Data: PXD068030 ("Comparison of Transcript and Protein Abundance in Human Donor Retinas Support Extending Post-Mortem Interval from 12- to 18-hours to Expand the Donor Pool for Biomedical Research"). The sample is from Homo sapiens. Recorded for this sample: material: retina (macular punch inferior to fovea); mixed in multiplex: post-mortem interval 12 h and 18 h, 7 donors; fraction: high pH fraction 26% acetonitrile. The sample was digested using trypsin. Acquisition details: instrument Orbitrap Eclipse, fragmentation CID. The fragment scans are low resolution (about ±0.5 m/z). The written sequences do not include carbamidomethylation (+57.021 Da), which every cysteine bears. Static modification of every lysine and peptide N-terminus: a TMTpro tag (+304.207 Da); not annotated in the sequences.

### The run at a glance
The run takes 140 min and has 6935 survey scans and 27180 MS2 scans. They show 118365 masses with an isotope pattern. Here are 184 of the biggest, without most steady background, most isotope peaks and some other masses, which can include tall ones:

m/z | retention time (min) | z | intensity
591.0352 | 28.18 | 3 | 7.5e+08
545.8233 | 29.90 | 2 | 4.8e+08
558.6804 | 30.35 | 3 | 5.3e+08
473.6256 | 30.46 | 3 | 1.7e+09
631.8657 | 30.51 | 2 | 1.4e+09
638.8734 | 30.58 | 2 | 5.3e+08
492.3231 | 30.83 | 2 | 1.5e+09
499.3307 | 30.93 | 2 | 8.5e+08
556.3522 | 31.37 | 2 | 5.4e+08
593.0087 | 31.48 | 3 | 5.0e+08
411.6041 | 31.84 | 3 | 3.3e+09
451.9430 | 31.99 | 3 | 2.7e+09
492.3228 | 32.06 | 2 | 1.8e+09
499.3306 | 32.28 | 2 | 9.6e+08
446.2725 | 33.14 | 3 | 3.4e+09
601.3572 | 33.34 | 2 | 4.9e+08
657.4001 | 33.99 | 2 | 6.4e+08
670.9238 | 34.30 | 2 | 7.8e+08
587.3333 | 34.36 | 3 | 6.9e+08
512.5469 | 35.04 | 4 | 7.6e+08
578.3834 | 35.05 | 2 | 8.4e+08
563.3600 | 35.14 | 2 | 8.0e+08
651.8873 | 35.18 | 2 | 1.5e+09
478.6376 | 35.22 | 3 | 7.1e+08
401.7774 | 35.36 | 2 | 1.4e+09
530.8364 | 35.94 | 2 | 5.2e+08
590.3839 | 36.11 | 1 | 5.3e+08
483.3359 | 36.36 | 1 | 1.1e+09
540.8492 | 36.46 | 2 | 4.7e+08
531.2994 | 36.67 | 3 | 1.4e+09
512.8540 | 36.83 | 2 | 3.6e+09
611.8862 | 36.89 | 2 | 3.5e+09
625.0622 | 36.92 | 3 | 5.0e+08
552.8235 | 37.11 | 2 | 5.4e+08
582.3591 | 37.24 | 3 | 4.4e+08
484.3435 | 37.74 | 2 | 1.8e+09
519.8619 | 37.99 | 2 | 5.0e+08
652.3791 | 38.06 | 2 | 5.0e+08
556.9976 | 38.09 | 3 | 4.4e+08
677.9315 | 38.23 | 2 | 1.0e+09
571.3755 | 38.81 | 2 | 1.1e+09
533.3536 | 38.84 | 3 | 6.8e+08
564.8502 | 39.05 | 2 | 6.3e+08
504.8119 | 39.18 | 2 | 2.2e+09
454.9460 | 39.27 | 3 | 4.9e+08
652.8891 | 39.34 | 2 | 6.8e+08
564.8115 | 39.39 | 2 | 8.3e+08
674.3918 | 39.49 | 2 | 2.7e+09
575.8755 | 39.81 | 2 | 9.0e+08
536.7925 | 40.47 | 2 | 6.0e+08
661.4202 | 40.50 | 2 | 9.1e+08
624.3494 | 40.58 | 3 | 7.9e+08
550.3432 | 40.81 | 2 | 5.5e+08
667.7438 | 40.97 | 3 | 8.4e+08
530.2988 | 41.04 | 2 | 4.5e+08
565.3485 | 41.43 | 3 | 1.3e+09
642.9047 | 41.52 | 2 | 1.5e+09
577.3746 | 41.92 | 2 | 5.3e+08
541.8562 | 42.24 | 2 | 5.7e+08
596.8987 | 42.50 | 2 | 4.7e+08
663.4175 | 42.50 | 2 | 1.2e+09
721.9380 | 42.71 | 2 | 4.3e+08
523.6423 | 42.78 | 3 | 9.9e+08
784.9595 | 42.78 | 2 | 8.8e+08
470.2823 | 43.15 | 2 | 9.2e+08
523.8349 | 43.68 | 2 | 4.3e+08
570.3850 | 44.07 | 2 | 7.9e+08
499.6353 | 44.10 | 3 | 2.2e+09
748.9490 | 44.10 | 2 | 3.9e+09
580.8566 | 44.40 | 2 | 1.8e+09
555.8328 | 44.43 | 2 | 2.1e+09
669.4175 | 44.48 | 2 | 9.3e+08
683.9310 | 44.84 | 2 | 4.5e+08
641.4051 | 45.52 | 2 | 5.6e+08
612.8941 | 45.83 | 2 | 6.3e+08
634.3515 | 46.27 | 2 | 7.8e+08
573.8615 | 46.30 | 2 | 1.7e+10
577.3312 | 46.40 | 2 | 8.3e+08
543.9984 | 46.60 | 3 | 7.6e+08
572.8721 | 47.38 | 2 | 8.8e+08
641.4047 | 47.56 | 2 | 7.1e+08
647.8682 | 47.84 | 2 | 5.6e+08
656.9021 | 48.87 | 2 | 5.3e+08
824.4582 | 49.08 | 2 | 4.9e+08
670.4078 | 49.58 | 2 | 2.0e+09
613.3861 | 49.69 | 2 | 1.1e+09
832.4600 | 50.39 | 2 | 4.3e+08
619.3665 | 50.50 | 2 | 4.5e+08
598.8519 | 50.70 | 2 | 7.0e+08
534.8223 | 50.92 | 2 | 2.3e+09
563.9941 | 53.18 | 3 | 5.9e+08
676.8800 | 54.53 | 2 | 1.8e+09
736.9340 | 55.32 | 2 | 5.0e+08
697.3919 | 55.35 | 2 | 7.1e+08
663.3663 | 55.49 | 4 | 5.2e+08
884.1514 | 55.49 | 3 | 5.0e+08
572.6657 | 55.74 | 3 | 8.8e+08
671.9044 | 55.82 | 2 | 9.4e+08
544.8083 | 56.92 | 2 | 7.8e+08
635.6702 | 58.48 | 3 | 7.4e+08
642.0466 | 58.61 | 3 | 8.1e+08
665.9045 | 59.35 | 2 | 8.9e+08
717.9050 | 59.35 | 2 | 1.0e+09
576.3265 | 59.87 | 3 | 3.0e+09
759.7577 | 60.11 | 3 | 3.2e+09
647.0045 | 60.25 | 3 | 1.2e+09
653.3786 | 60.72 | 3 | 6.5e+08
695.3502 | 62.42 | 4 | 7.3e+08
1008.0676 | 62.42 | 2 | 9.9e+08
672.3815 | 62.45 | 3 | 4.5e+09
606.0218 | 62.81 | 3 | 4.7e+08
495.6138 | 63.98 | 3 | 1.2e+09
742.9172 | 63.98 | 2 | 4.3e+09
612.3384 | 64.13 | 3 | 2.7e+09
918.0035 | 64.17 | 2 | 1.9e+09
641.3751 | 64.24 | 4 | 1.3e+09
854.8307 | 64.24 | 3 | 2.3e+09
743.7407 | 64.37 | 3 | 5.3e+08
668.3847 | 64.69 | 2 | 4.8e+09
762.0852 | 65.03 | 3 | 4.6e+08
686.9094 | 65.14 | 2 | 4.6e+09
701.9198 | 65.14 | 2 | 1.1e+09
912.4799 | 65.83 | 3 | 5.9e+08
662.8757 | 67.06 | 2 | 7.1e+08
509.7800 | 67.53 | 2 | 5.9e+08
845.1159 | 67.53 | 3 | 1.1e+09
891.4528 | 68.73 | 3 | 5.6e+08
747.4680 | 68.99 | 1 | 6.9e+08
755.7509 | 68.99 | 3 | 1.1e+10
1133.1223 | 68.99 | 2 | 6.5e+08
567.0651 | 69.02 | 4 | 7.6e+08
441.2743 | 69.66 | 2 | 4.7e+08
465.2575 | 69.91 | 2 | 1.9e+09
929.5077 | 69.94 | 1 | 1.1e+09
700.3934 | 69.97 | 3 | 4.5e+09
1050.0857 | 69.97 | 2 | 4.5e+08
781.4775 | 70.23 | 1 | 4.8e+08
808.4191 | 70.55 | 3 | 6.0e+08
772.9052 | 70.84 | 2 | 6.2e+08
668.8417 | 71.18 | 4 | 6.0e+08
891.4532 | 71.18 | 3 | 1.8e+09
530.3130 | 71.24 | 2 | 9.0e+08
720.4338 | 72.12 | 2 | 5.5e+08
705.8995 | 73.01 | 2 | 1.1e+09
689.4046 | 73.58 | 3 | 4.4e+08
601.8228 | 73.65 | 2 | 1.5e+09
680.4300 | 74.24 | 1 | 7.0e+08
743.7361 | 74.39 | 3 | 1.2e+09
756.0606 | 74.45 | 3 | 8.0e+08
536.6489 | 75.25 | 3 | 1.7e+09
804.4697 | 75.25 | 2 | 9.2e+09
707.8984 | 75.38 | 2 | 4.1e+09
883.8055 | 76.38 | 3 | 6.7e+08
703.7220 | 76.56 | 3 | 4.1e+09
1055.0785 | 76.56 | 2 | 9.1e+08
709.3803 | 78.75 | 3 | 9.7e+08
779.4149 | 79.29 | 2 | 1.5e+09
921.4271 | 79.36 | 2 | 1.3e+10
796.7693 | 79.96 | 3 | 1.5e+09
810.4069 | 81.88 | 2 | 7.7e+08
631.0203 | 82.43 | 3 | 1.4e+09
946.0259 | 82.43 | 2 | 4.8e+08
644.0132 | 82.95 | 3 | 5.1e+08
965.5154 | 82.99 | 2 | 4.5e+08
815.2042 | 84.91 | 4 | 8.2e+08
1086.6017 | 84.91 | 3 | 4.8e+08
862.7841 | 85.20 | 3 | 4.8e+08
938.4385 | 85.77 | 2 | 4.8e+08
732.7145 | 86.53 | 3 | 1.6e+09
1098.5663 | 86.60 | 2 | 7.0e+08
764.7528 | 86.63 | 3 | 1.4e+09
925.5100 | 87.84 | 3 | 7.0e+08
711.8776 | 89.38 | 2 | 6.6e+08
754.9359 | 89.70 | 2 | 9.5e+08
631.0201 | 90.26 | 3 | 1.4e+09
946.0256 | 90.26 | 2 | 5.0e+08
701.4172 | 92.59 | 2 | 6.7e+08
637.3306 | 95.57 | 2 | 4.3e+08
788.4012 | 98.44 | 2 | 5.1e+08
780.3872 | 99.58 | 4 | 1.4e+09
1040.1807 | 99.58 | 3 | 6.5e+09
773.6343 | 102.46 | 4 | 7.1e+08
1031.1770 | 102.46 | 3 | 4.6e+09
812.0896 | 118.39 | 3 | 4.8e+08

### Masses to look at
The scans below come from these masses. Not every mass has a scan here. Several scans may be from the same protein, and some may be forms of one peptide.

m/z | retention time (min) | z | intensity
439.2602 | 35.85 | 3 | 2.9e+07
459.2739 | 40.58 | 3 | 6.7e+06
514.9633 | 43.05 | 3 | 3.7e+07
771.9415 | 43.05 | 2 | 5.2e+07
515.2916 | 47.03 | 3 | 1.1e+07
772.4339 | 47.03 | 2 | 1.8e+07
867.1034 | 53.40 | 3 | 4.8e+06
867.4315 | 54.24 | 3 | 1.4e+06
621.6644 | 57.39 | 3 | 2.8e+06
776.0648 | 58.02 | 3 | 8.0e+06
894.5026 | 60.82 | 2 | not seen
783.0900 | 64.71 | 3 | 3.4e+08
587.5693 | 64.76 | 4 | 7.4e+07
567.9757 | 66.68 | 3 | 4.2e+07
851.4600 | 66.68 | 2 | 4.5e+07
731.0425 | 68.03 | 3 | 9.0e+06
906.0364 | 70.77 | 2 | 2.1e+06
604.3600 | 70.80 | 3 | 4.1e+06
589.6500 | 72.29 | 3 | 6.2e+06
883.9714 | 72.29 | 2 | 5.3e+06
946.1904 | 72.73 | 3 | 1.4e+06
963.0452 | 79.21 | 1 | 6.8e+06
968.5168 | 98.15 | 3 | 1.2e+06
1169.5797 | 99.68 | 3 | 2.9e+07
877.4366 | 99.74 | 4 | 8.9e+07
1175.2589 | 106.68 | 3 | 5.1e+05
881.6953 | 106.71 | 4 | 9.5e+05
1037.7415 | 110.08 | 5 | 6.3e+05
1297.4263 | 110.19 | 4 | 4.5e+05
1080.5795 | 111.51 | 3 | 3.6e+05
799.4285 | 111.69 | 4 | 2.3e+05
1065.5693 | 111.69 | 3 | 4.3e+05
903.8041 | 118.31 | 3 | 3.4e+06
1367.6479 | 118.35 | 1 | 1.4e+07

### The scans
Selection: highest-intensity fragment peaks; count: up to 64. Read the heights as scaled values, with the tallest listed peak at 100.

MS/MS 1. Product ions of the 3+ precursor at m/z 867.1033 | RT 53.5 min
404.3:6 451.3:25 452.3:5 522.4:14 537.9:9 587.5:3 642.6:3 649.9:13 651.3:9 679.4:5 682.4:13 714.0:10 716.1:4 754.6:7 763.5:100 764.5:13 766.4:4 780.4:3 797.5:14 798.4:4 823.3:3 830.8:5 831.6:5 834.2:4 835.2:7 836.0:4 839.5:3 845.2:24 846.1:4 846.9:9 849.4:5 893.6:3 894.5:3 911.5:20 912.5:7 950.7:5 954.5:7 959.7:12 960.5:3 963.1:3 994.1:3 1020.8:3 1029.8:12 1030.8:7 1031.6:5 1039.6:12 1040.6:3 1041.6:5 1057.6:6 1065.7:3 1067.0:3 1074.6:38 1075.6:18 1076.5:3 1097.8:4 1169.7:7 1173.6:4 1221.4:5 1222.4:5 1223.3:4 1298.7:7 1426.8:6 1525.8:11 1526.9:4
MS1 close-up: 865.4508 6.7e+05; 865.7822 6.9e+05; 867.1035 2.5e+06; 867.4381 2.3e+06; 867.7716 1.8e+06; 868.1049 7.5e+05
Annotation: 451.3 = y1+ +K, 522.4 = y2+ +A, 682.4 = y3+ +C, 797.5 = y4+ +D, 911.5 = y5+ +N, 1074.6 = y6+ +Y, 537.9 = y6++, 1173.6 = y7+ +V, 716.1 = y9++ +EQ, 404.3 = b1+ +V, 679.4 = b3+ +FQ, 766.4 = b4+ +S, 954.5 = b6+ +ST, 1041.6 = b7+ +S, 1169.7 = b8+ +Q, 1298.7 = b9+ +E, 649.9 = b9++, 1426.8 = b10+ +Q, 714.0 = b10++, 1525.8 = b11+ +V, 763.5 = b11++, 845.2 = b12++ +Y, 959.7 = b14++ +ND, 1039.6 = b15++ +C, 894.5 = y5-NH3+, 754.6 = b11-H2O++, 651.3 = y8++ or a3+, 452.3 = y1+ 13C, 798.4 = y4+ 13C, 912.5 = y5+ 13C, 1075.6 = y6+ 13C, 1526.9 = b11+ 13C
Match: VFQSSTSQEQVYNDCAK
Chance of being right: 99%

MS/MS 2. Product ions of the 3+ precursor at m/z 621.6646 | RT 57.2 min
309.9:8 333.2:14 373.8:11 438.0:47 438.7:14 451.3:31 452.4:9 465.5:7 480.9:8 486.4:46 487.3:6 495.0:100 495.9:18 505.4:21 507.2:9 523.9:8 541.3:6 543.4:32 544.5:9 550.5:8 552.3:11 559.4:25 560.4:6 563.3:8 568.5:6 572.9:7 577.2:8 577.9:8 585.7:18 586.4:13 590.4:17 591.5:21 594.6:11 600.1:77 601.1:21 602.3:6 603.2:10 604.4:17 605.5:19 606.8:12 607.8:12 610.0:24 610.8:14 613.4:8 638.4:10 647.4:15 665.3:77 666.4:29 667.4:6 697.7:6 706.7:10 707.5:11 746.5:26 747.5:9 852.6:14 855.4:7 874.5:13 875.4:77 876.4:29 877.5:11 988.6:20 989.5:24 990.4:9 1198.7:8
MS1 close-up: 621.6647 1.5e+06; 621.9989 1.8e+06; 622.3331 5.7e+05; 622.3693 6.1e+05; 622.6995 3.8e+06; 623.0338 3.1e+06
Annotation: 665.3 = y5+, 333.2 = y5++, 875.4 = y7+ +PI, 989.5 = y8+ +N, 559.4 = y9++ +Q, 505.4 = b2+ +TV, 309.9 = b3++ +L, 746.5 = b4+ +Q, 874.5 = b5+ +Q, 988.6 = b6+ +N, 495.0 = b6++, 543.4 = b7++ +P, 1198.7 = b8+ +I, 600.1 = b8++, 550.5 = y9-H2O++, 590.4 = a3+, 438.0 = y7++ or b5++, 666.4 = y5+ 13C, 747.5 = b4+ 13C, 876.4 = y7+ 13C, 990.4 = y8+ 13C
Match: TVLQQNPIPMM[Oxidation]DR
Chance of being right: 50%
Alternative assignments: TVLQQNPIPM[Oxidation]MDR (confidence 45%)

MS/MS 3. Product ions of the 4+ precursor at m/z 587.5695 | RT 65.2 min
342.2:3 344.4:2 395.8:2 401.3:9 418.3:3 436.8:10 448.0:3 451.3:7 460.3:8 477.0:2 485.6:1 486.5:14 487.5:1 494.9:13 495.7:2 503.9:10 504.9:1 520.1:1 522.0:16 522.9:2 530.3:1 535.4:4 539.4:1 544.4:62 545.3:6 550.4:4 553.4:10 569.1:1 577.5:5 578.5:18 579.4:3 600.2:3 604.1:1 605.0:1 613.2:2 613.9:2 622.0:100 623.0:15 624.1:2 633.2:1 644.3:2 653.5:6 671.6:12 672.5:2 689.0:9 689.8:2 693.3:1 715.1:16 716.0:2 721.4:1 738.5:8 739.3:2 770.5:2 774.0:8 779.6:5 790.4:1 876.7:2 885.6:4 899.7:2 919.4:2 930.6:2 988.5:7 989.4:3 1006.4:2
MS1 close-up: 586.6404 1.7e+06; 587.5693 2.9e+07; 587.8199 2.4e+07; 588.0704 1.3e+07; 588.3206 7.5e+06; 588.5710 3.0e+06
Annotation: 451.3 = y1+ +K, 401.3 = y4++ +NHV, 436.8 = y5++ +A, 486.5 = y6++ +V, 522.0 = y7++ +A, 622.0 = y9++ +AE, 671.6 = y10++ +V, 715.1 = y11++ +S, 779.6 = y12++ +E, 885.6 = y14++ +PD, 418.3 = b1+ +I, 578.5 = b2+ +C, 919.4 = b5+ +PDE, 1006.4 = b6+ +S, 503.9 = b6++, 553.4 = b7++ +V, 653.5 = b9++ +AE, 689.0 = b10++ +A, 738.5 = b11++ +V, 774.0 = b12++ +A, 988.5 = b6-H2O+, 579.4 = b2+ 13C, 989.4 = b6-H2O+ 13C
Match: ICPDESVAEAVANHVK
Chance of being right: 99%

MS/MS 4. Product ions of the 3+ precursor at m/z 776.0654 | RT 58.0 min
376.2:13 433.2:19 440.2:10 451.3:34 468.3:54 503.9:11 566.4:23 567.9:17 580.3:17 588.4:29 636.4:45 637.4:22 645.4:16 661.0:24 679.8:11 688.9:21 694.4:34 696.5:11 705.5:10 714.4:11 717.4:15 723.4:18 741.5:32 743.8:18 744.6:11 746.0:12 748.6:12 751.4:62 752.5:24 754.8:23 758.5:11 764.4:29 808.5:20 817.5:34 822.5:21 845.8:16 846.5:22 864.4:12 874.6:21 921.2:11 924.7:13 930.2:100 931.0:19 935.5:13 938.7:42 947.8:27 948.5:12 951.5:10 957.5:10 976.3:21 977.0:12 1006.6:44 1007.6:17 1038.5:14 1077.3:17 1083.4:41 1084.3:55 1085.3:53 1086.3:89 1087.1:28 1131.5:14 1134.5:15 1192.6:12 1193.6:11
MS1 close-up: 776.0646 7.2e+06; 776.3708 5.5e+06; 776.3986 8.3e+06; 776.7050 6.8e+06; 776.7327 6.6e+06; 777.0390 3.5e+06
Annotation: 451.3 = y1+ +K, 588.4 = y2+ +H, 717.4 = y3+ +E, 846.5 = y4+ +E, 1134.5 = y6+ +CQ, 567.9 = y6++, 661.0 = y7++ +W, 696.5 = y8++ +A, 817.5 = y10++ +EL, 930.2 = y13++ +PGA, 468.3 = b1+ +Y, 822.5 = b5+, 935.5 = b6+ +L, 1006.6 = b7+ +A, 503.9 = b7++, 1192.6 = b8+ +W, 938.7 = b13++, 957.5 = y5-NH3+, 1007.6 = b7+ 13C
Match: YPGAELAWCQEEHK
Chance of being right: 99%

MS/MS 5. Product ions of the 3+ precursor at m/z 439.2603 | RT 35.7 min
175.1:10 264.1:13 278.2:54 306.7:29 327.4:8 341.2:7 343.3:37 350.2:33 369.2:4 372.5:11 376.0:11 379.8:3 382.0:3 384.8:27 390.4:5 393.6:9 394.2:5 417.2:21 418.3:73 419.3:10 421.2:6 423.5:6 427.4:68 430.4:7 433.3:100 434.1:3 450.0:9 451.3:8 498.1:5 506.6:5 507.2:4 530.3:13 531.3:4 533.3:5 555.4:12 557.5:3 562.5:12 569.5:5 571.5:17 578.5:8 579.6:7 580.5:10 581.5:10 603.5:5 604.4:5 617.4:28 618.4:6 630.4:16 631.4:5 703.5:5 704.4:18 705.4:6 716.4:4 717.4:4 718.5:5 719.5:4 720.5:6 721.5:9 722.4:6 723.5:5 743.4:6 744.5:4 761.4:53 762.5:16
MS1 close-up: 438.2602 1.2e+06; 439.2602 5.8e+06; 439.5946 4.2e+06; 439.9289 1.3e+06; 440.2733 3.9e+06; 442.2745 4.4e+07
Annotation: 175.1 = y1+ +R, 417.2 = y3+ +LE, 530.3 = y4+ +I, 617.4 = y5+ +S, 704.4 = y6+ +S, 761.4 = y7+ +G, 450.0 = y8++ +H, 418.3 = b1+ +L, 555.4 = b2+ +H, 278.2 = b2++, 306.7 = b3++ +G, 350.2 = b4++ +S, 393.6 = b5++ +S, 571.5 = b8++ +ILE, 384.8 = b5-H2O++, 562.5 = b8-H2O++, 390.4 = a1+, 433.3 = precursor-H2O+++, 419.3 = b1+ 13C, 531.3 = y4+ 13C, 618.4 = y5+ 13C, 705.4 = y6+ 13C, 762.5 = y7+ 13C
Match: LHGSSILER
Chance of being right: 99%

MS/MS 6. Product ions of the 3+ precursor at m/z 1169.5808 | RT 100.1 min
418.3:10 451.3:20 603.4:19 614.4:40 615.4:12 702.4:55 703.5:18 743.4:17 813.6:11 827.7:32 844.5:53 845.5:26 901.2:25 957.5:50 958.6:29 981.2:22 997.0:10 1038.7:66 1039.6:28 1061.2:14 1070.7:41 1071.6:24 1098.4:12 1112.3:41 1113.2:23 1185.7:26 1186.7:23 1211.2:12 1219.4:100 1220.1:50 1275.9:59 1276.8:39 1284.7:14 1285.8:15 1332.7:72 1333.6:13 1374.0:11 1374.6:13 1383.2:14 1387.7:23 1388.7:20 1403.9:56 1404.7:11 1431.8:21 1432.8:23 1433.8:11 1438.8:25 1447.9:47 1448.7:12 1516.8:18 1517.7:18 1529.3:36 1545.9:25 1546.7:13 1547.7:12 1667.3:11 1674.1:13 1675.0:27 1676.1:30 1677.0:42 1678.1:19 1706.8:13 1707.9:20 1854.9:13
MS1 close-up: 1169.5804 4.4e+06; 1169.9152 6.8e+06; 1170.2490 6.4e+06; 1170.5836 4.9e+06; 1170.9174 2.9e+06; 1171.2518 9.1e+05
Annotation: 451.3 = y1+ +K, 614.4 = y2+ +Y, 743.4 = y3+ +E, 844.5 = y4+ +T, 957.5 = y5+ +L, 1070.7 = y6+ +I, 1185.7 = y7+ +D, 1284.7 = y8+ +V, 1431.8 = y9+ +F, 1706.8 = y11+ +CD, 418.3 = b1+ +I, 603.4 = b3+ +AN, 702.4 = b4+ +V, 1387.7 = b10+, 1516.8 = b11+ +E, 827.7 = b12++ +H, 901.2 = b13++ +F, 981.2 = b14++ +C, 1038.7 = b15++ +D, 1112.3 = b16++ +F, 1219.4 = b18++ +VD, 1275.9 = b19++ +I, 615.4 = y2+ 13C, 703.5 = b4+ 13C, 845.5 = y4+ 13C, 958.6 = y5+ 13C, 1071.6 = y6+ 13C, 1186.7 = y7+ 13C, 1388.7 = b10+ 13C, 1432.8 = y9+ 13C, 1517.7 = b11+ 13C
Match: IANVPNTEEDEHFCDFVDILTEYK
Chance of being right: 99%

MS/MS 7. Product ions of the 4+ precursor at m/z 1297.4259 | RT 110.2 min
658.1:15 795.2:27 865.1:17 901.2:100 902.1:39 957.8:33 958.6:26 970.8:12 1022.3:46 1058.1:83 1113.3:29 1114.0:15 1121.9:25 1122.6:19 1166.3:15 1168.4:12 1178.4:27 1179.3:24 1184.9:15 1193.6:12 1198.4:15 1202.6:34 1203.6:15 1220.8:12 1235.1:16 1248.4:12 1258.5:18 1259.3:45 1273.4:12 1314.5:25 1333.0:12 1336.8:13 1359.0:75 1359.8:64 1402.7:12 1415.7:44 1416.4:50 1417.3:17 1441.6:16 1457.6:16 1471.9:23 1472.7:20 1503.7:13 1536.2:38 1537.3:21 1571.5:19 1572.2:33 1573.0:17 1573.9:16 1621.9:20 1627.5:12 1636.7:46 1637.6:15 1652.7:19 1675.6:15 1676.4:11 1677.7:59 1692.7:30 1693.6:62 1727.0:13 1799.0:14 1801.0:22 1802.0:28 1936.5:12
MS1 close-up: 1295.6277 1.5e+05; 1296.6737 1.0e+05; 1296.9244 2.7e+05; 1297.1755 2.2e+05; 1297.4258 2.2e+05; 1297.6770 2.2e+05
Annotation: 970.8 = y5+, 1402.7 = y6+ +K, 795.2 = y8++ +AD, 1801.0 = y10+ +PD, 901.2 = y10++, 957.8 = y11++ +L, 1022.3 = y12++ +E, 1235.1 = y16++, 658.1 = b6++, 1727.0 = b9+ +PWE, 1202.6 = b14++, 1359.0 = b17++ +LAE, 1471.9 = b19++ +IL, 1536.2 = b20++ +Q[Deamidated], 1572.2 = b21++ +A, 1636.7 = b22++ +E, 1692.7 = b23++ +L, 1799.0 = b25++ +PD, 1627.5 = b22-H2O++, 1802.0 = y10+ 13C
Match: EVYGKEPWECEEEELAEILQ[Deamidated]AELPDADKYEINK via the M+2 peak
Chance of being right: 45%
Alternative assignments: EVYGKEPWECEEEELAEILQAELPDADKYEINK via the M+3 peak (confidence 40%)

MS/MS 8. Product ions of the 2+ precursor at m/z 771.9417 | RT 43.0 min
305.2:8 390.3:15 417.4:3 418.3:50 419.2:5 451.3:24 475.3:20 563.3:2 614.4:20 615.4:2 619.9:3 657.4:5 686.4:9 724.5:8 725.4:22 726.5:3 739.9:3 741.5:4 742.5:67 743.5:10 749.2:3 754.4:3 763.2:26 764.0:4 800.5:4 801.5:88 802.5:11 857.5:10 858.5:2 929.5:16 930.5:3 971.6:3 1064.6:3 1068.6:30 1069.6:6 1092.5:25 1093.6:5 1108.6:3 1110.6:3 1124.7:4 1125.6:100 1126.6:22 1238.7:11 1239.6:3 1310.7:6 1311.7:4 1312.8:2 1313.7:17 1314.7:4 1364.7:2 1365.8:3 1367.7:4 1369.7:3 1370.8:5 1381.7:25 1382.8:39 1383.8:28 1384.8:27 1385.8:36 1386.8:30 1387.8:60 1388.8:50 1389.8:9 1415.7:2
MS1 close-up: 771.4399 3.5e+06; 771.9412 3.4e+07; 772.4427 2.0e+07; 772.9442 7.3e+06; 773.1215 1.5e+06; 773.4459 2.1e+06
Annotation: 451.3 = y1+ +K, 614.4 = y2+ +Y, 742.5 = y3+ +Q, 857.5 = y4+ +D, 971.6 = y5+ +N, 1068.6 = y6+ +P, 1125.6 = y7+ +G, 563.3 = y7++, 418.3 = b1+ +L, 475.3 = b2+ +G, 686.4 = b4+ +PN, 801.5 = b5+ +D, 929.5 = b6+ +Q, 1092.5 = b7+ +Y, 724.5 = y3-H2O+, 725.4 = y3-NH3+, 1108.6 = y7-NH3+, 390.3 = a1+, 1064.6 = a7+, 763.2 = precursor-H2O++, 419.2 = b1+ 13C, 615.4 = y2+ 13C, 726.5 = y3-NH3+ 13C, 743.5 = y3+ 13C, 802.5 = b5+ 13C, 858.5 = y4+ 13C, 930.5 = b6+ 13C, 1069.6 = y6+ 13C, 1093.6 = b7+ 13C, 1126.6 = y7+ 13C
Match: LGPNDQYK
Chance of being right: 99%

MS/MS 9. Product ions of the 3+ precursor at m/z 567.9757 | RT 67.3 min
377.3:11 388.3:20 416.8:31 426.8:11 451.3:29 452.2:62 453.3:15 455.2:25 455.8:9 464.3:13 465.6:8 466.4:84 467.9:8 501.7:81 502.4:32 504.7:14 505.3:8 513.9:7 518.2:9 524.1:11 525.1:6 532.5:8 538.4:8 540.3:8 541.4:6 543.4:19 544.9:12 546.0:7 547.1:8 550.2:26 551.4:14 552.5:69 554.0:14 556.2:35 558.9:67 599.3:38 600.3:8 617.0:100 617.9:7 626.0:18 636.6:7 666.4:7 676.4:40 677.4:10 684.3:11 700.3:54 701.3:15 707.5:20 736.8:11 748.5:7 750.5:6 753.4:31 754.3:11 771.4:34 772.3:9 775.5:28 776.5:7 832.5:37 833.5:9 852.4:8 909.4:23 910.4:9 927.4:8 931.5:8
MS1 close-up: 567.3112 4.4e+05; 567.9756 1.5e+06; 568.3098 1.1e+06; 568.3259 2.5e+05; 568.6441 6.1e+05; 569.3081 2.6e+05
Annotation: 452.2 = y3+ +YNR, 599.3 = y4+ +F, 700.3 = y5+ +T, 771.4 = y6+ +A, 927.4 = y8+ +GV, 464.3 = y8++, 513.9 = y9++ +V, 676.4 = b3+ +EEI, 775.5 = b4+ +V, 832.5 = b5+ +G, 931.5 = b6+ +V, 466.4 = b6++, 501.7 = b7++ +A, 552.5 = b8++ +T, 707.5 = b10++ +FY, 617.0 = b9-H2O++, 626.0 = b9++ or y11-H2O++, 453.3 = y3+ 13C, 600.3 = y4+ 13C, 677.4 = b3+ 13C, 701.3 = y5+ 13C, 772.3 = y6+ 13C, 776.5 = b4+ 13C, 833.5 = b5+ 13C
Match: EEIVGVATFYNR
Chance of being right: 99%

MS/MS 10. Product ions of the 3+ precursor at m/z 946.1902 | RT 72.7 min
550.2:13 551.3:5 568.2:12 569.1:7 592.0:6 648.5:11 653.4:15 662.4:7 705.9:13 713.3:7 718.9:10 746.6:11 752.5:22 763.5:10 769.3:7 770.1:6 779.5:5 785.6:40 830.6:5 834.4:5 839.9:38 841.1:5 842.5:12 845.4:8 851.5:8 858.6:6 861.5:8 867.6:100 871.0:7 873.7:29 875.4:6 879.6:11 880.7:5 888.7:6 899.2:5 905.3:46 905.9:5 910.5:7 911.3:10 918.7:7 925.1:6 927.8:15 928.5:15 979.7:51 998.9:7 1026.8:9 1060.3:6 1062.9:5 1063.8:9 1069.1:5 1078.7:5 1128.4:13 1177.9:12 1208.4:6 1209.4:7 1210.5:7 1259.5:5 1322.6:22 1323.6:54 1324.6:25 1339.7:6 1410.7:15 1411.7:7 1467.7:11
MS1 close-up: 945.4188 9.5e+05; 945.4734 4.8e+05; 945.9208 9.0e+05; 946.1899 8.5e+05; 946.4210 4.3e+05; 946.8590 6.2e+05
Annotation: 879.6 = y8+, 592.0 = b8++, 648.5 = b9++ +L, 1410.7 = b10+ +D, 705.9 = b10++, 763.5 = b11++ +D, 979.7 = b12++ +K, 653.4 = b12+++, 1078.7 = b14++ +PT, 1128.4 = b15++ +V, 752.5 = b15+++, 1177.9 = b16++ +V, 785.6 = b16+++, 839.9 = b17+++ +Y, 873.7 = b18+++ +T, 911.3 = b19+++ +I, 861.5 = y8-H2O+, 880.7 = y8+ 13C, 1411.7 = b10+ 13C
Match: VENHGLVELDDKPTVVYTIS
Chance of being right: 99%

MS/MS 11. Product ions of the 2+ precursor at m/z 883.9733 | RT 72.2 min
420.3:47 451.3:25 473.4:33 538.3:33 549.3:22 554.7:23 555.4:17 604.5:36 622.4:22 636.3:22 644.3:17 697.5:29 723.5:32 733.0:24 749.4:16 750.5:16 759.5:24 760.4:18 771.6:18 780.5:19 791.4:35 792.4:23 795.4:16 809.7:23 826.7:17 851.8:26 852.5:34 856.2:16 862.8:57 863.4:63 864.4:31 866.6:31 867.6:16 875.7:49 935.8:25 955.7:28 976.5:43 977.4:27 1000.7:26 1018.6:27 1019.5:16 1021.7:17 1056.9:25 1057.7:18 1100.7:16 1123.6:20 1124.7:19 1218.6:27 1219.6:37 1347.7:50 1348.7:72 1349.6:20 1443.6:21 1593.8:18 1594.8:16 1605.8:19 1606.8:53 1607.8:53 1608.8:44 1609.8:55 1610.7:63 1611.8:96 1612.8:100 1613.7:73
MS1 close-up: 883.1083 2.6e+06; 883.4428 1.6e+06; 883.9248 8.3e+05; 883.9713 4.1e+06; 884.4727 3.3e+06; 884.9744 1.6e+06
Annotation: 644.3 = y5+, 791.4 = y6+ +F, 1018.6 = y8+ +NI, 1218.6 = y10+ +SL, 1347.7 = y11+ +E, 420.3 = b1+ +D, 549.3 = b2+ +E, 636.3 = b3+ +S, 749.4 = b4+ +L, 863.4 = b5+ +N, 976.5 = b6+ +I, 1123.6 = b7+ +F, 1348.7 = b9-NH3+, 792.4 = y6+ 13C, 864.4 = b5+ 13C, 977.4 = b6+ 13C, 1019.5 = y8+ 13C, 1349.6 = b9-NH3+ 13C
Match: DESLNIFQNLNR
Chance of being right: 99%

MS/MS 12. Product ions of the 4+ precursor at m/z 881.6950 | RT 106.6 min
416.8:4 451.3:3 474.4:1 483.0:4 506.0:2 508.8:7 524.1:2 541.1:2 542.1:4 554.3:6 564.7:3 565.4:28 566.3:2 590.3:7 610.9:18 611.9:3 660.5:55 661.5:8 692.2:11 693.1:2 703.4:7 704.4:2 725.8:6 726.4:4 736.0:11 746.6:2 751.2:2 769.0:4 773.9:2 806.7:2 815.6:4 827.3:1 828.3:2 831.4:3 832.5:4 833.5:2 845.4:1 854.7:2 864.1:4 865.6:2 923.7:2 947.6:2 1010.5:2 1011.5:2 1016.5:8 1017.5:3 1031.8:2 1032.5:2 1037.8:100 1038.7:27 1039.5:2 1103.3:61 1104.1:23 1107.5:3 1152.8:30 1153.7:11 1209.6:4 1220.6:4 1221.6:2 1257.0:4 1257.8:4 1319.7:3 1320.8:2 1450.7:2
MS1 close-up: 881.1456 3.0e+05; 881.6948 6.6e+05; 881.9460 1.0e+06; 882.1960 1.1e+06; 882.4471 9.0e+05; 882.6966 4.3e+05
Annotation: 1037.8 = y19++, 692.2 = y19+++, 1103.3 = y20++ +M, 736.0 = y20+++, 1152.8 = y21++ +V, 590.3 = b3+ +DAV, 703.4 = b4+ +L, 832.5 = b5+ +E, 1107.5 = b7+ +DC, 1220.6 = b8+ +L, 610.9 = b8++, 1319.7 = b9+ +V, 660.5 = b9++, 704.4 = b4+ 13C, 833.5 = b5+ 13C, 1221.6 = b8+ 13C, 1320.8 = b9+ 13C
Match: DAVLEDCLVMPDQEIVFPLDMGIVGHVAH
Chance of being right: 90%

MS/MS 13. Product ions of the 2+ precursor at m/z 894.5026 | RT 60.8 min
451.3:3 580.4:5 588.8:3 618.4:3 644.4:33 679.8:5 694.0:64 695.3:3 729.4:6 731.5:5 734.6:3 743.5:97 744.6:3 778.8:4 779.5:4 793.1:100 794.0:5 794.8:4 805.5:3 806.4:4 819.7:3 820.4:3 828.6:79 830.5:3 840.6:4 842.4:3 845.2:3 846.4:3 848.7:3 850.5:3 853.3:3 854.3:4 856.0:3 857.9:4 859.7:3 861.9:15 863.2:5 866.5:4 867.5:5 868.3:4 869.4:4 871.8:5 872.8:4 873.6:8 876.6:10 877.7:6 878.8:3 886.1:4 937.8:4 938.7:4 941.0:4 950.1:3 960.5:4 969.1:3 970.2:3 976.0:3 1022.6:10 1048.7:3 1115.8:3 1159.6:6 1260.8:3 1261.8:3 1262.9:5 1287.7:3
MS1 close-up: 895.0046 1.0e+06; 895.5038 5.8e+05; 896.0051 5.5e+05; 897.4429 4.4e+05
Annotation: 618.4 = b3+ +ALE, 731.5 = b4+ +I, 1022.6 = b6+ +YQ, 1159.6 = b7+ +H, 1287.7 = b8+ +Q, 644.4 = b8++, 694.0 = b9++ +V, 743.5 = b10++ +V, 793.1 = b11++ +V, 828.6 = b12++ +A, 876.6 = b5-H2O+, 866.5 = a5+, 877.7 = b5-H2O+ 13C
Match: ALEIYQHQVVVAN
Chance of being right: 99%

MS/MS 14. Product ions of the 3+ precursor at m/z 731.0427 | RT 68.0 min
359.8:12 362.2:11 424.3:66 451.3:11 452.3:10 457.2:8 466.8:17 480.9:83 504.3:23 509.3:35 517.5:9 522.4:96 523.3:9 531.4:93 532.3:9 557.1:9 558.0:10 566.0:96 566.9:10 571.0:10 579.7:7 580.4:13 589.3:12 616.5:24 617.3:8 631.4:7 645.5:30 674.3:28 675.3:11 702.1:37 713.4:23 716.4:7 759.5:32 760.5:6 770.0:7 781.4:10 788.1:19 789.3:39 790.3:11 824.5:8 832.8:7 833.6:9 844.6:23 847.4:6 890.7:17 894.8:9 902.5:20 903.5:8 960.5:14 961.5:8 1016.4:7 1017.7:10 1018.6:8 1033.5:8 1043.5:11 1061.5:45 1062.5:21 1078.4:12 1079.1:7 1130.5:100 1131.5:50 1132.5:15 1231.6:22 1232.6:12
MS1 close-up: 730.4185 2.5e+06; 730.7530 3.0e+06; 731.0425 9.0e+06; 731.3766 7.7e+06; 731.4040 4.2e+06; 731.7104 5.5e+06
Annotation: 504.3 = y4+, 617.3 = y5+ +I, 674.3 = y6+ +G, 789.3 = y7+ +D, 902.5 = y8+ +L, 1033.5 = y9+ +M, 517.5 = y9++, 1130.5 = y10+ +P, 566.0 = y10++, 1231.6 = y11+ +T, 616.5 = y11++, 589.3 = b2+ +FH, 359.8 = b3++ +E, 847.4 = b4+ +E, 960.5 = b5+ +I, 480.9 = b5++, 1061.5 = b6+ +T, 531.4 = b6++, 579.7 = b7++ +P, 645.5 = b8++ +M, 702.1 = b9++ +L, 759.5 = b10++ +D, 788.1 = b11++ +G, 844.6 = b12++ +I, 1016.4 = y9-NH3+, 1043.5 = b6-H2O+, 424.3 = a1+ or b4++, 675.3 = y6+ 13C, 790.3 = y7+ 13C, 903.5 = y8+ 13C, 961.5 = b5+ 13C, 1062.5 = b6+ 13C, 1131.5 = y10+ 13C, 1232.6 = y11+ 13C
Match: FHEEITPMLDGITNNR
Chance of being right: 99%

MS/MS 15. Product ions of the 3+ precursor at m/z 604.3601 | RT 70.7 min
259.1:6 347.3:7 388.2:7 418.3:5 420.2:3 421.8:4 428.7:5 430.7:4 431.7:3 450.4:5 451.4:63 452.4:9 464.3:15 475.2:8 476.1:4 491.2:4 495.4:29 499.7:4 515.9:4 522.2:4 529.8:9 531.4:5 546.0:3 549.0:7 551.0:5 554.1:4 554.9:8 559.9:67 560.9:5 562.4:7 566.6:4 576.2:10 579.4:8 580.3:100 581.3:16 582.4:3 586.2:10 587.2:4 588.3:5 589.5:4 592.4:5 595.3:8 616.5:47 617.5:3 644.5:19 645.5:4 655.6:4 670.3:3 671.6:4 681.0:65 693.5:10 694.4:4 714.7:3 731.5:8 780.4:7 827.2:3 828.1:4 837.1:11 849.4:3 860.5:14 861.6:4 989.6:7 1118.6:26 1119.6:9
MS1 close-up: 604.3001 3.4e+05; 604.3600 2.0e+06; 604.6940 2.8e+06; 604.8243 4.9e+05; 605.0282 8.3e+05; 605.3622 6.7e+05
Annotation: 451.4 = y1+ +K, 580.3 = y2+ +E, 693.5 = y3+ +I, 418.3 = b1+ +L, 531.4 = b2+ +L, 644.5 = b3+ +L, 731.5 = b4+ +S, 860.5 = b5+ +E, 430.7 = b5++, 989.6 = b6+ +E, 495.4 = b6++, 1118.6 = b7+ +E, 559.9 = b7++, 681.0 = b9++ +IE, 562.4 = y2-H2O+, 616.5 = a3+ or b8++, 452.4 = y1+ 13C, 581.3 = y2+ 13C, 645.5 = b3+ 13C, 694.4 = y3+ 13C, 861.6 = b5+ 13C, 1119.6 = b7+ 13C
Match: LLLSEEEIEK
Chance of being right: 99%

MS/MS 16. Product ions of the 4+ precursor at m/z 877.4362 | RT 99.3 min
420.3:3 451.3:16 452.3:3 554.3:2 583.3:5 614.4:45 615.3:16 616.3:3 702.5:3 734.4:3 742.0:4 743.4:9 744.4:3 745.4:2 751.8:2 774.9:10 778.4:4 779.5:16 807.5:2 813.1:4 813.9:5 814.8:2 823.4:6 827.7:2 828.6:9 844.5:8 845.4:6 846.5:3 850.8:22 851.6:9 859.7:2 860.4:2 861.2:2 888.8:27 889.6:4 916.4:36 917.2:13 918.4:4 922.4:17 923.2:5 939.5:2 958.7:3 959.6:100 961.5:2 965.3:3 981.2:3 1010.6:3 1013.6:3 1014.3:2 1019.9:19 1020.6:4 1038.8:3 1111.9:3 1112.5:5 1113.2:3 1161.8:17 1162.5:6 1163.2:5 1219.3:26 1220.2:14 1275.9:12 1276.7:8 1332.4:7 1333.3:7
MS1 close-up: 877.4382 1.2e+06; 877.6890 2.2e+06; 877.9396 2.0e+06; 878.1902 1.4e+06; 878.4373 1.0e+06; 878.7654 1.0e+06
The same neutral mass as scan 6, at another charge. Recurring here: that scan's b4+, b14++, b18++, b19++, y1+, y2+, y3+ and y4+.
Annotation: 451.3 = y1+ +K, 614.4 = y2+ +Y, 743.4 = y3+ +E, 844.5 = y4+ +T, 702.5 = b4+, 981.2 = b14++, 1161.8 = b17++ +DFV, 1219.3 = b18++ +D, 1275.9 = b19++ +I, 1332.4 = b20++ +L, 452.3 = y1+ 13C, 615.3 = y2+ 13C, 744.4 = y3+ 13C
Match: IANVPNTEEDEHFCDFVDILTEYK
Chance of being right: 99%

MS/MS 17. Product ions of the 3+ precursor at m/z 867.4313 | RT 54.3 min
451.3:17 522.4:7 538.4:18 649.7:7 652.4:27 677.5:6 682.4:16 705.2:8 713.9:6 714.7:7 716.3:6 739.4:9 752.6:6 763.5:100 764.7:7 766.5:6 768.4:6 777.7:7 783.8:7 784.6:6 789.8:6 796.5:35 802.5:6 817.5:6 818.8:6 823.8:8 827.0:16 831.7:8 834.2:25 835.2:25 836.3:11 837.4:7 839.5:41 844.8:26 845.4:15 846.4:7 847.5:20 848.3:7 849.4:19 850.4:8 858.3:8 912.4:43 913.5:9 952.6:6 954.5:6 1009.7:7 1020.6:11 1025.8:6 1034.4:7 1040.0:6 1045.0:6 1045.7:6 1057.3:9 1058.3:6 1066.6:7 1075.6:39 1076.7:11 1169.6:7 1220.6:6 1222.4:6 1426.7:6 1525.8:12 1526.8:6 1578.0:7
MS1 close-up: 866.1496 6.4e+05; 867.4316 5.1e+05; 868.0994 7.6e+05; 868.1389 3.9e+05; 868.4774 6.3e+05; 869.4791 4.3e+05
Relative to scan 1, the neutral mass is about 0.98 Da heavier. Shared peaks include that scan's b11++, b12++, b15++, y1+, y2+, y3+, y6++ and y9++.
Annotation: 451.3 = y1+ +K, 522.4 = y2+ +A, 682.4 = y3+ +C, 912.4 = y5+ +N[Deamidated]D, 538.4 = y6++ +Y, 716.3 = y9++ +EQV, 1025.8 = y15++, 766.5 = b4+, 954.5 = b6+ +ST, 1169.6 = b8+ +SQ, 1426.7 = b10+ +EQ, 713.9 = b10++, 1525.8 = b11+ +V, 763.5 = b11++, 844.8 = b12++ +Y, 1040.0 = b15++ +N[Deamidated]DC, 1066.6 = b16-H2O++, 1075.6 = y6+ or b16++, 913.5 = y5+ 13C, 1526.8 = b11+ 13C
Match: VFQSSTSQEQVYN[Deamidated]DCAK
Chance of being right: 95%

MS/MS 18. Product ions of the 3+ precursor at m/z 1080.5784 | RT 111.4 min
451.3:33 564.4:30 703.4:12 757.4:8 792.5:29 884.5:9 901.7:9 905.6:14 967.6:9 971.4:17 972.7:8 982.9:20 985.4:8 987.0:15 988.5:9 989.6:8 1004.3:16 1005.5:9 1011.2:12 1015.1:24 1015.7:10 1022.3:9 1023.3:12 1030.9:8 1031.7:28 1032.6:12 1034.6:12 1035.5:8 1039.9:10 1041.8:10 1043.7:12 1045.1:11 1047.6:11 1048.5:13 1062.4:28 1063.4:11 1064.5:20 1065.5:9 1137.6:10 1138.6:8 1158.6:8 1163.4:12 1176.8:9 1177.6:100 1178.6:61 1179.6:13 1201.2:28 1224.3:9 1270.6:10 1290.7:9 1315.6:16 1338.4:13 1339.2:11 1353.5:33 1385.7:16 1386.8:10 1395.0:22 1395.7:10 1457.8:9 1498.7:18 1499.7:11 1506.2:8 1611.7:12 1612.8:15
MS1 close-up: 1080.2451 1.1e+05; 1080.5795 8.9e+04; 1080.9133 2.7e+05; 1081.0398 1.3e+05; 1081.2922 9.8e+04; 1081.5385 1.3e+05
Annotation: 451.3 = y1+ +K, 564.4 = y2+ +L, 792.5 = y4+ +DI, 905.6 = y5+ +L, 1034.6 = y6+ +E, 982.9 = y15++, 1031.7 = y16++ +P, 1064.5 = b6+, 1177.6 = b7+ +I, 1224.3 = b19++, 1338.4 = b21++ +DI, 1158.6 = b18-H2O++, 1385.7 = b22-H2O++, 1035.5 = y6+ 13C, 1065.5 = b6+ 13C
Match: QCENDIIPNVLEAM[Oxidation]ISGELDILK via the M+1 peak
Chance of being right: 60%
Alternative assignments: QCENDIIP[Oxidation]NVLEAMISGELDILK via the M+1 peak (confidence 25%)

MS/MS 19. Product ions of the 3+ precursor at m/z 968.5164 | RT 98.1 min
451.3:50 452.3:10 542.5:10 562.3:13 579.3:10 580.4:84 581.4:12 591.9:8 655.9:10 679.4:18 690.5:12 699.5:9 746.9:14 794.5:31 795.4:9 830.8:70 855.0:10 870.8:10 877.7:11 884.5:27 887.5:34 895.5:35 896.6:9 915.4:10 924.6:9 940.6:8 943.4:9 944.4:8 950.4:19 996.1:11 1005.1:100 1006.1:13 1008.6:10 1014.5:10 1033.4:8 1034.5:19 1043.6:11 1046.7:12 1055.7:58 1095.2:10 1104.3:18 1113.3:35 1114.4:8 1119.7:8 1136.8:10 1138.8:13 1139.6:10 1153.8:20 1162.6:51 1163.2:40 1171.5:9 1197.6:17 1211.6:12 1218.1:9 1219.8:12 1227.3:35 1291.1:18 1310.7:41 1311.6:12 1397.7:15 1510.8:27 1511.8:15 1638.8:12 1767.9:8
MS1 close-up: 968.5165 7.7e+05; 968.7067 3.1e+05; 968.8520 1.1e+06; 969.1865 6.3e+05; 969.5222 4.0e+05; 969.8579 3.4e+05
Annotation: 451.3 = y1+ +K, 580.4 = y2+ +E, 679.4 = y3+ +V, 794.5 = y4+ +D, 895.5 = y5+ +T, 1008.6 = y6+ +L, 1136.8 = y7+ +Q, 1034.5 = b7+, 1197.6 = b8+ +Y, 1310.7 = b9+ +L, 655.9 = b9++, 1397.7 = b10+ +S, 699.5 = b10++, 1510.8 = b11+ +L, 1638.8 = b12+ +Q, 1767.9 = b13+ +E, 884.5 = b13++, 1005.1 = b15++ +QL, 1055.7 = b16++ +T, 1113.3 = b17++ +D, 1162.6 = b18++ +V, 1227.3 = b19++ +E, 887.5 = b6-H2O+, 690.5 = b10-H2O++, 746.9 = b11-H2O++, 996.1 = b15-H2O++, 1046.7 = b16-H2O++, 1104.3 = b17-H2O++, 1153.8 = b18-H2O++, 1218.1 = b19-H2O++, 562.3 = a3+ or y2-H2O+, 452.3 = y1+ 13C, 581.4 = y2+ 13C, 795.4 = y4+ 13C, 896.6 = y5+ 13C, 1311.6 = b9+ 13C, 1511.8 = b11+ 13C
Match: LDGSLDEYLSLQEQLTDVEK
Chance of being right: 99%

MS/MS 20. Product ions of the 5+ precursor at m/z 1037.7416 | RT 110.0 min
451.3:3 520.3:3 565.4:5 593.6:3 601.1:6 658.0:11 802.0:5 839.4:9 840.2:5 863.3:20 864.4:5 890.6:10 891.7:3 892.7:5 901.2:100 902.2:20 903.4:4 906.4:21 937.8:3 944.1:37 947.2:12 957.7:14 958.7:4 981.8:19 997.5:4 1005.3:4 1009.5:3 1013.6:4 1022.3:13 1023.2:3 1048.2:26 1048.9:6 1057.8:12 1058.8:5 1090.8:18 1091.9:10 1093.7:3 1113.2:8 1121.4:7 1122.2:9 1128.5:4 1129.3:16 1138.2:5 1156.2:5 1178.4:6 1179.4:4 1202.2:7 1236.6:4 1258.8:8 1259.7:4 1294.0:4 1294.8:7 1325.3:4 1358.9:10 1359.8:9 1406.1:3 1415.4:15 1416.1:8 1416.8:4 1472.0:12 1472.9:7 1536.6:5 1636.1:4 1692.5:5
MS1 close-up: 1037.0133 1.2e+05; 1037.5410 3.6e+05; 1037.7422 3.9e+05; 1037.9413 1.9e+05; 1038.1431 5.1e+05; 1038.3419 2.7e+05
Annotation: 451.3 = y1+ +K, 565.4 = y2+ +N, 901.2 = y10++, 957.7 = y11++ +L, 1022.3 = y12++ +E, 1057.8 = y13++ +A, 1178.4 = y15++ +LQ, 890.6 = y18+++ +AEI, 658.0 = b6++, 944.1 = b10++, 1202.2 = b14++, 1294.0 = b16++ +LA, 1358.9 = b17++ +E, 1415.4 = b18++ +I, 1472.0 = b19++ +L, 1692.5 = b23++
Match: EVYGKEPWECEEEELAEILQAELPDADKYEINK via the M+1 peak
Chance of being right: 98%

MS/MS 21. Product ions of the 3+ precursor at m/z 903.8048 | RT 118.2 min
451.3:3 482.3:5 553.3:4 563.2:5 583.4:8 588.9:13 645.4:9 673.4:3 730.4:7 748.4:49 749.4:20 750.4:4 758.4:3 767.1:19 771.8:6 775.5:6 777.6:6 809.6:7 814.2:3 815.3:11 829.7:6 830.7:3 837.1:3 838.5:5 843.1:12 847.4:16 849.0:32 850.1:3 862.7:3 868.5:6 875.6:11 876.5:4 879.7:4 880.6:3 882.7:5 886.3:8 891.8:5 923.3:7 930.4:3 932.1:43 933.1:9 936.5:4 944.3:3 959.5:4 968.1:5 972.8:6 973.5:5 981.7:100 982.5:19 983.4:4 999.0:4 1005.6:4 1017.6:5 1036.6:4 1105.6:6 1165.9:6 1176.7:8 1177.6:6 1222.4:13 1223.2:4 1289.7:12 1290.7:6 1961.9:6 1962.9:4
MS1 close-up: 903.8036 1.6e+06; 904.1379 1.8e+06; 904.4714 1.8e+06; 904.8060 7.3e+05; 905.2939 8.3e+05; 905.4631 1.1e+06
Annotation: 748.4 = y7+, 1017.6 = y10+ +GLV, 1105.6 = b7+, 1176.7 = b8+ +A, 588.9 = b8++, 1289.7 = b9+ +L, 645.4 = b9++, 767.1 = b11++ +NE, 875.6 = b13++ +CG, 932.1 = b14++ +L, 1961.9 = b15+ +V, 981.7 = b15++, 1222.4 = b20++, 730.4 = y7-H2O+, 847.4 = y8+ or b12++, 1290.7 = b9+ 13C, 1962.9 = b15+ 13C
Match: LSEDENLALNECGLVPSALLTF
Chance of being right: 90%

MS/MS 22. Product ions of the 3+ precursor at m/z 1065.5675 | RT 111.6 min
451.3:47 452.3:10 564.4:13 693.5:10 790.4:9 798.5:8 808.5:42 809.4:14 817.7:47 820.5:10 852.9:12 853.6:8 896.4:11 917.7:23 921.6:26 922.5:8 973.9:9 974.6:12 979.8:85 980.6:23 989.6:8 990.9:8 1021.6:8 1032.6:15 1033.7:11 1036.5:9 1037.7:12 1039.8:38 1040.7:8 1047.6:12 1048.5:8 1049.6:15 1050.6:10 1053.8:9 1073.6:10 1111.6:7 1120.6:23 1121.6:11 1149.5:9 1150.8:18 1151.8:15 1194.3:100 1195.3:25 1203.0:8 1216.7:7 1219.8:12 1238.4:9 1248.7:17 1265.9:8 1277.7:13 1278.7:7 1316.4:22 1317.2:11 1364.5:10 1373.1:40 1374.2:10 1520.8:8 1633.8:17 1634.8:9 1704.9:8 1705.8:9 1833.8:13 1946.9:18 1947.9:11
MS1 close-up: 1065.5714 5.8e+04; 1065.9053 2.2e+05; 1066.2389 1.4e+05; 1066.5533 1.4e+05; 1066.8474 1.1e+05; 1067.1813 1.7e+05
Annotation: 451.3 = y1+ +K, 564.4 = y2+ +L, 693.5 = y3+ +E, 808.5 = y4+ +D, 921.6 = y5+ +I, 1049.6 = y6+ +Q, 1120.6 = y7+ +A, 1248.7 = y8+ +Q, 820.5 = b5+, 1036.5 = b7+ +TD, 1149.5 = b8+ +L, 1277.7 = b9+ +Q, 1520.8 = b11+ +DQ, 1633.8 = b12+ +I, 817.7 = b12++, 1704.9 = b13+ +A, 852.9 = b13++, 1833.8 = b14+ +E, 917.7 = b14++, 1946.9 = b15+ +L, 973.9 = b15++, 1073.6 = b17++ +QA, 1194.3 = b19++ +QI, 1316.4 = b21++ +DE, 1373.1 = b22++ +L, 790.4 = y4-H2O+, 1032.6 = y6-NH3+, 452.3 = y1+ 13C, 809.4 = y4+ 13C, 922.5 = y5+ 13C, 1033.7 = y6-NH3+ 13C, 1050.6 = y6+ 13C, 1121.6 = y7+ 13C, 1278.7 = b9+ 13C, 1634.8 = b12+ 13C, 1705.8 = b13+ 13C, 1947.9 = b15+ 13C
Match: LDGETTDLQDQIAELQAQIDELK
Chance of being right: 99%

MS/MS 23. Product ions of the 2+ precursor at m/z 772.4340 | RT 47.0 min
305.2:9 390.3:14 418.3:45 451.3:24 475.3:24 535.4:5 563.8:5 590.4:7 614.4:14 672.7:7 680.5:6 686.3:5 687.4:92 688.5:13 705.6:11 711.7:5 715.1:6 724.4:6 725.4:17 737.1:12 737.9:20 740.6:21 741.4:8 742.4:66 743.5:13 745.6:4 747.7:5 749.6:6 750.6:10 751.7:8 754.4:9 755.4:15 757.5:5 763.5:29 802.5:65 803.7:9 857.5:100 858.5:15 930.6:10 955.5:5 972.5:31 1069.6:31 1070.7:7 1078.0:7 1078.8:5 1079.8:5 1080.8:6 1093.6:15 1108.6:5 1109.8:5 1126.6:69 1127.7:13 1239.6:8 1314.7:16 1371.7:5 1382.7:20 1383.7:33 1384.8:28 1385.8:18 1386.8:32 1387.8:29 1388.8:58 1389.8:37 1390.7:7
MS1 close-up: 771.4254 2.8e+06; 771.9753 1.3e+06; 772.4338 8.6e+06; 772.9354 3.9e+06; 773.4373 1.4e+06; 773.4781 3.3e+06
Compared with scan 8, the neutral mass is about 0.98 Da heavier. Recurring here: that scan's b1+, b2+, y1+, y2+, y3+ and y4+.
Annotation: 451.3 = y1+ +K, 614.4 = y2+ +Y, 742.4 = y3+ +Q, 857.5 = y4+ +D, 972.5 = y5+ +N[Deamidated], 1069.6 = y6+ +P, 535.4 = y6++, 1126.6 = y7+ +G, 563.8 = y7++, 418.3 = b1+ +L, 475.3 = b2+ +G, 687.4 = b4+ +PN[Deamidated], 802.5 = b5+ +D, 930.6 = b6+ +Q, 1093.6 = b7+ +Y, 724.4 = y3-H2O+, 725.4 = y3-NH3+, 955.5 = y5-NH3+, 1108.6 = y7-H2O+, 390.3 = a1+, 763.5 = precursor-H2O++, 688.5 = b4+ 13C, 743.5 = y3+ 13C, 803.7 = b5+ 13C, 858.5 = y4+ 13C, 1070.7 = y6+ 13C, 1127.7 = y7+ 13C
Match: LGPN[Deamidated]DQYK
Chance of being right: 98%

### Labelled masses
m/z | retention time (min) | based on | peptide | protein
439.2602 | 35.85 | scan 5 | LHGSSILER | PDE6A (or a close relative)
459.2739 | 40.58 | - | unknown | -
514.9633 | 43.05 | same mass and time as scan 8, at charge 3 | LGPNDQYK | NDUFA4
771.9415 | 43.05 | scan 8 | LGPNDQYK | NDUFA4
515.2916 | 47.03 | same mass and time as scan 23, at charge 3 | LGPN[Deamidated]DQYK | NDUFA4
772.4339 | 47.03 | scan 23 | LGPN[Deamidated]DQYK | NDUFA4
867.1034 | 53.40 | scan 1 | VFQSSTSQEQVYNDCAK | KIF5B
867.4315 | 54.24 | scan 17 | VFQSSTSQEQVYN[Deamidated]DCAK | KIF5B
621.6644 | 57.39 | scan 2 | TVLQQNPIPMM[Oxidation]DR (site uncertain) | PDE6A
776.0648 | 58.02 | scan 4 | YPGAELAWCQEEHK | OGDHL
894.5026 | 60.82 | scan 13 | ALEIYQHQVVVAN | PPCS
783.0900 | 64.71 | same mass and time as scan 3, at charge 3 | ICPDESVAEAVANHVK | IMPG2
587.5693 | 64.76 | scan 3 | ICPDESVAEAVANHVK | IMPG2
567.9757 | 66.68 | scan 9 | EEIVGVATFYNR | PDE6A (or a close relative)
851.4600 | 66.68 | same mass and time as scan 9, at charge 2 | EEIVGVATFYNR | PDE6A (or a close relative)
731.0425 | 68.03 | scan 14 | FHEEITPMLDGITNNR | PDE6A
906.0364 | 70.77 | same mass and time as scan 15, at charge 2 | LLLSEEEIEK | PPCS
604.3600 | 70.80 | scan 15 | LLLSEEEIEK | PPCS
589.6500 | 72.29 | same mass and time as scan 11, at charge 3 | DESLNIFQNLNR | PDE6A
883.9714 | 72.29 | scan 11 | DESLNIFQNLNR | PDE6A
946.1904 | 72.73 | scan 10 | VENHGLVELDDKPTVVYTIS | IMPG2
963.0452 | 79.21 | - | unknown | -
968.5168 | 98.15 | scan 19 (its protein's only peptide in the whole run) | LDGSLDEYLSLQEQLTDVEK | SMG1 (rests on one peptide)
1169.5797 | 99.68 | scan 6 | IANVPNTEEDEHFCDFVDILTEYK | PDE6A
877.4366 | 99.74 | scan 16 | IANVPNTEEDEHFCDFVDILTEYK | PDE6A
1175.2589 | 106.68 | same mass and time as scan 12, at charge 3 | DAVLEDCLVMPDQEIVFPLDMGIVGHVAH | PDE6A
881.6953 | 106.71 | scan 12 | DAVLEDCLVMPDQEIVFPLDMGIVGHVAH | PDE6A
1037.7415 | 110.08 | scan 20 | EVYGKEPWECEEEELAEILQAELPDADKYEINK via the M+1 peak | PDE6A
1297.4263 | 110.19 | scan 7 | EVYGKEPWECEEEELAEILQ[Deamidated]AELPDADKYEINK via the M+2 peak (uncertain) | PDE6A
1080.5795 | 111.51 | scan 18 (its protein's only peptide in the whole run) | QCENDIIPNVLEAM[Oxidation]ISGELDILK via the M+1 peak (site uncertain) | TIMM44 (rests on one peptide)
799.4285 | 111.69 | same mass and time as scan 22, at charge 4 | LDGETTDLQDQIAELQAQIDELK | MYH10
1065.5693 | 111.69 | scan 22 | LDGETTDLQDQIAELQAQIDELK | MYH10
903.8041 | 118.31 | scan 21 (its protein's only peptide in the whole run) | LSEDENLALNECGLVPSALLTF | UBXN6 (rests on one peptide)
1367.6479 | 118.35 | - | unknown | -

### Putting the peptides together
- Scans 2, 5, 6, 7, 9, 11, 12, 14, 16 and 20: 8 peptides of Rod cGMP-specific 3',5'-cyclic phosphodiesterase subunit alpha (PDE6A, P16499). These scans cover residues 118-146, 150-173, 395-406, 473-505, 621-629, 641-652, 751-763 and 791-806 of its 860 residues. 2 of the peptides could also come from a close relative.
- Scans 3 and 10: 2 peptides of Interphotoreceptor matrix proteoglycan 2 (IMPG2, Q9BZV3). These scans cover residues 91-106 and 333-352 of its 1241 residues.
- Scans 13 and 15: 2 peptides of Phosphopantothenate--cysteine ligase (PPCS, Q9HAB8). These scans cover residues 246-258 and 278-287 of its 311 residues.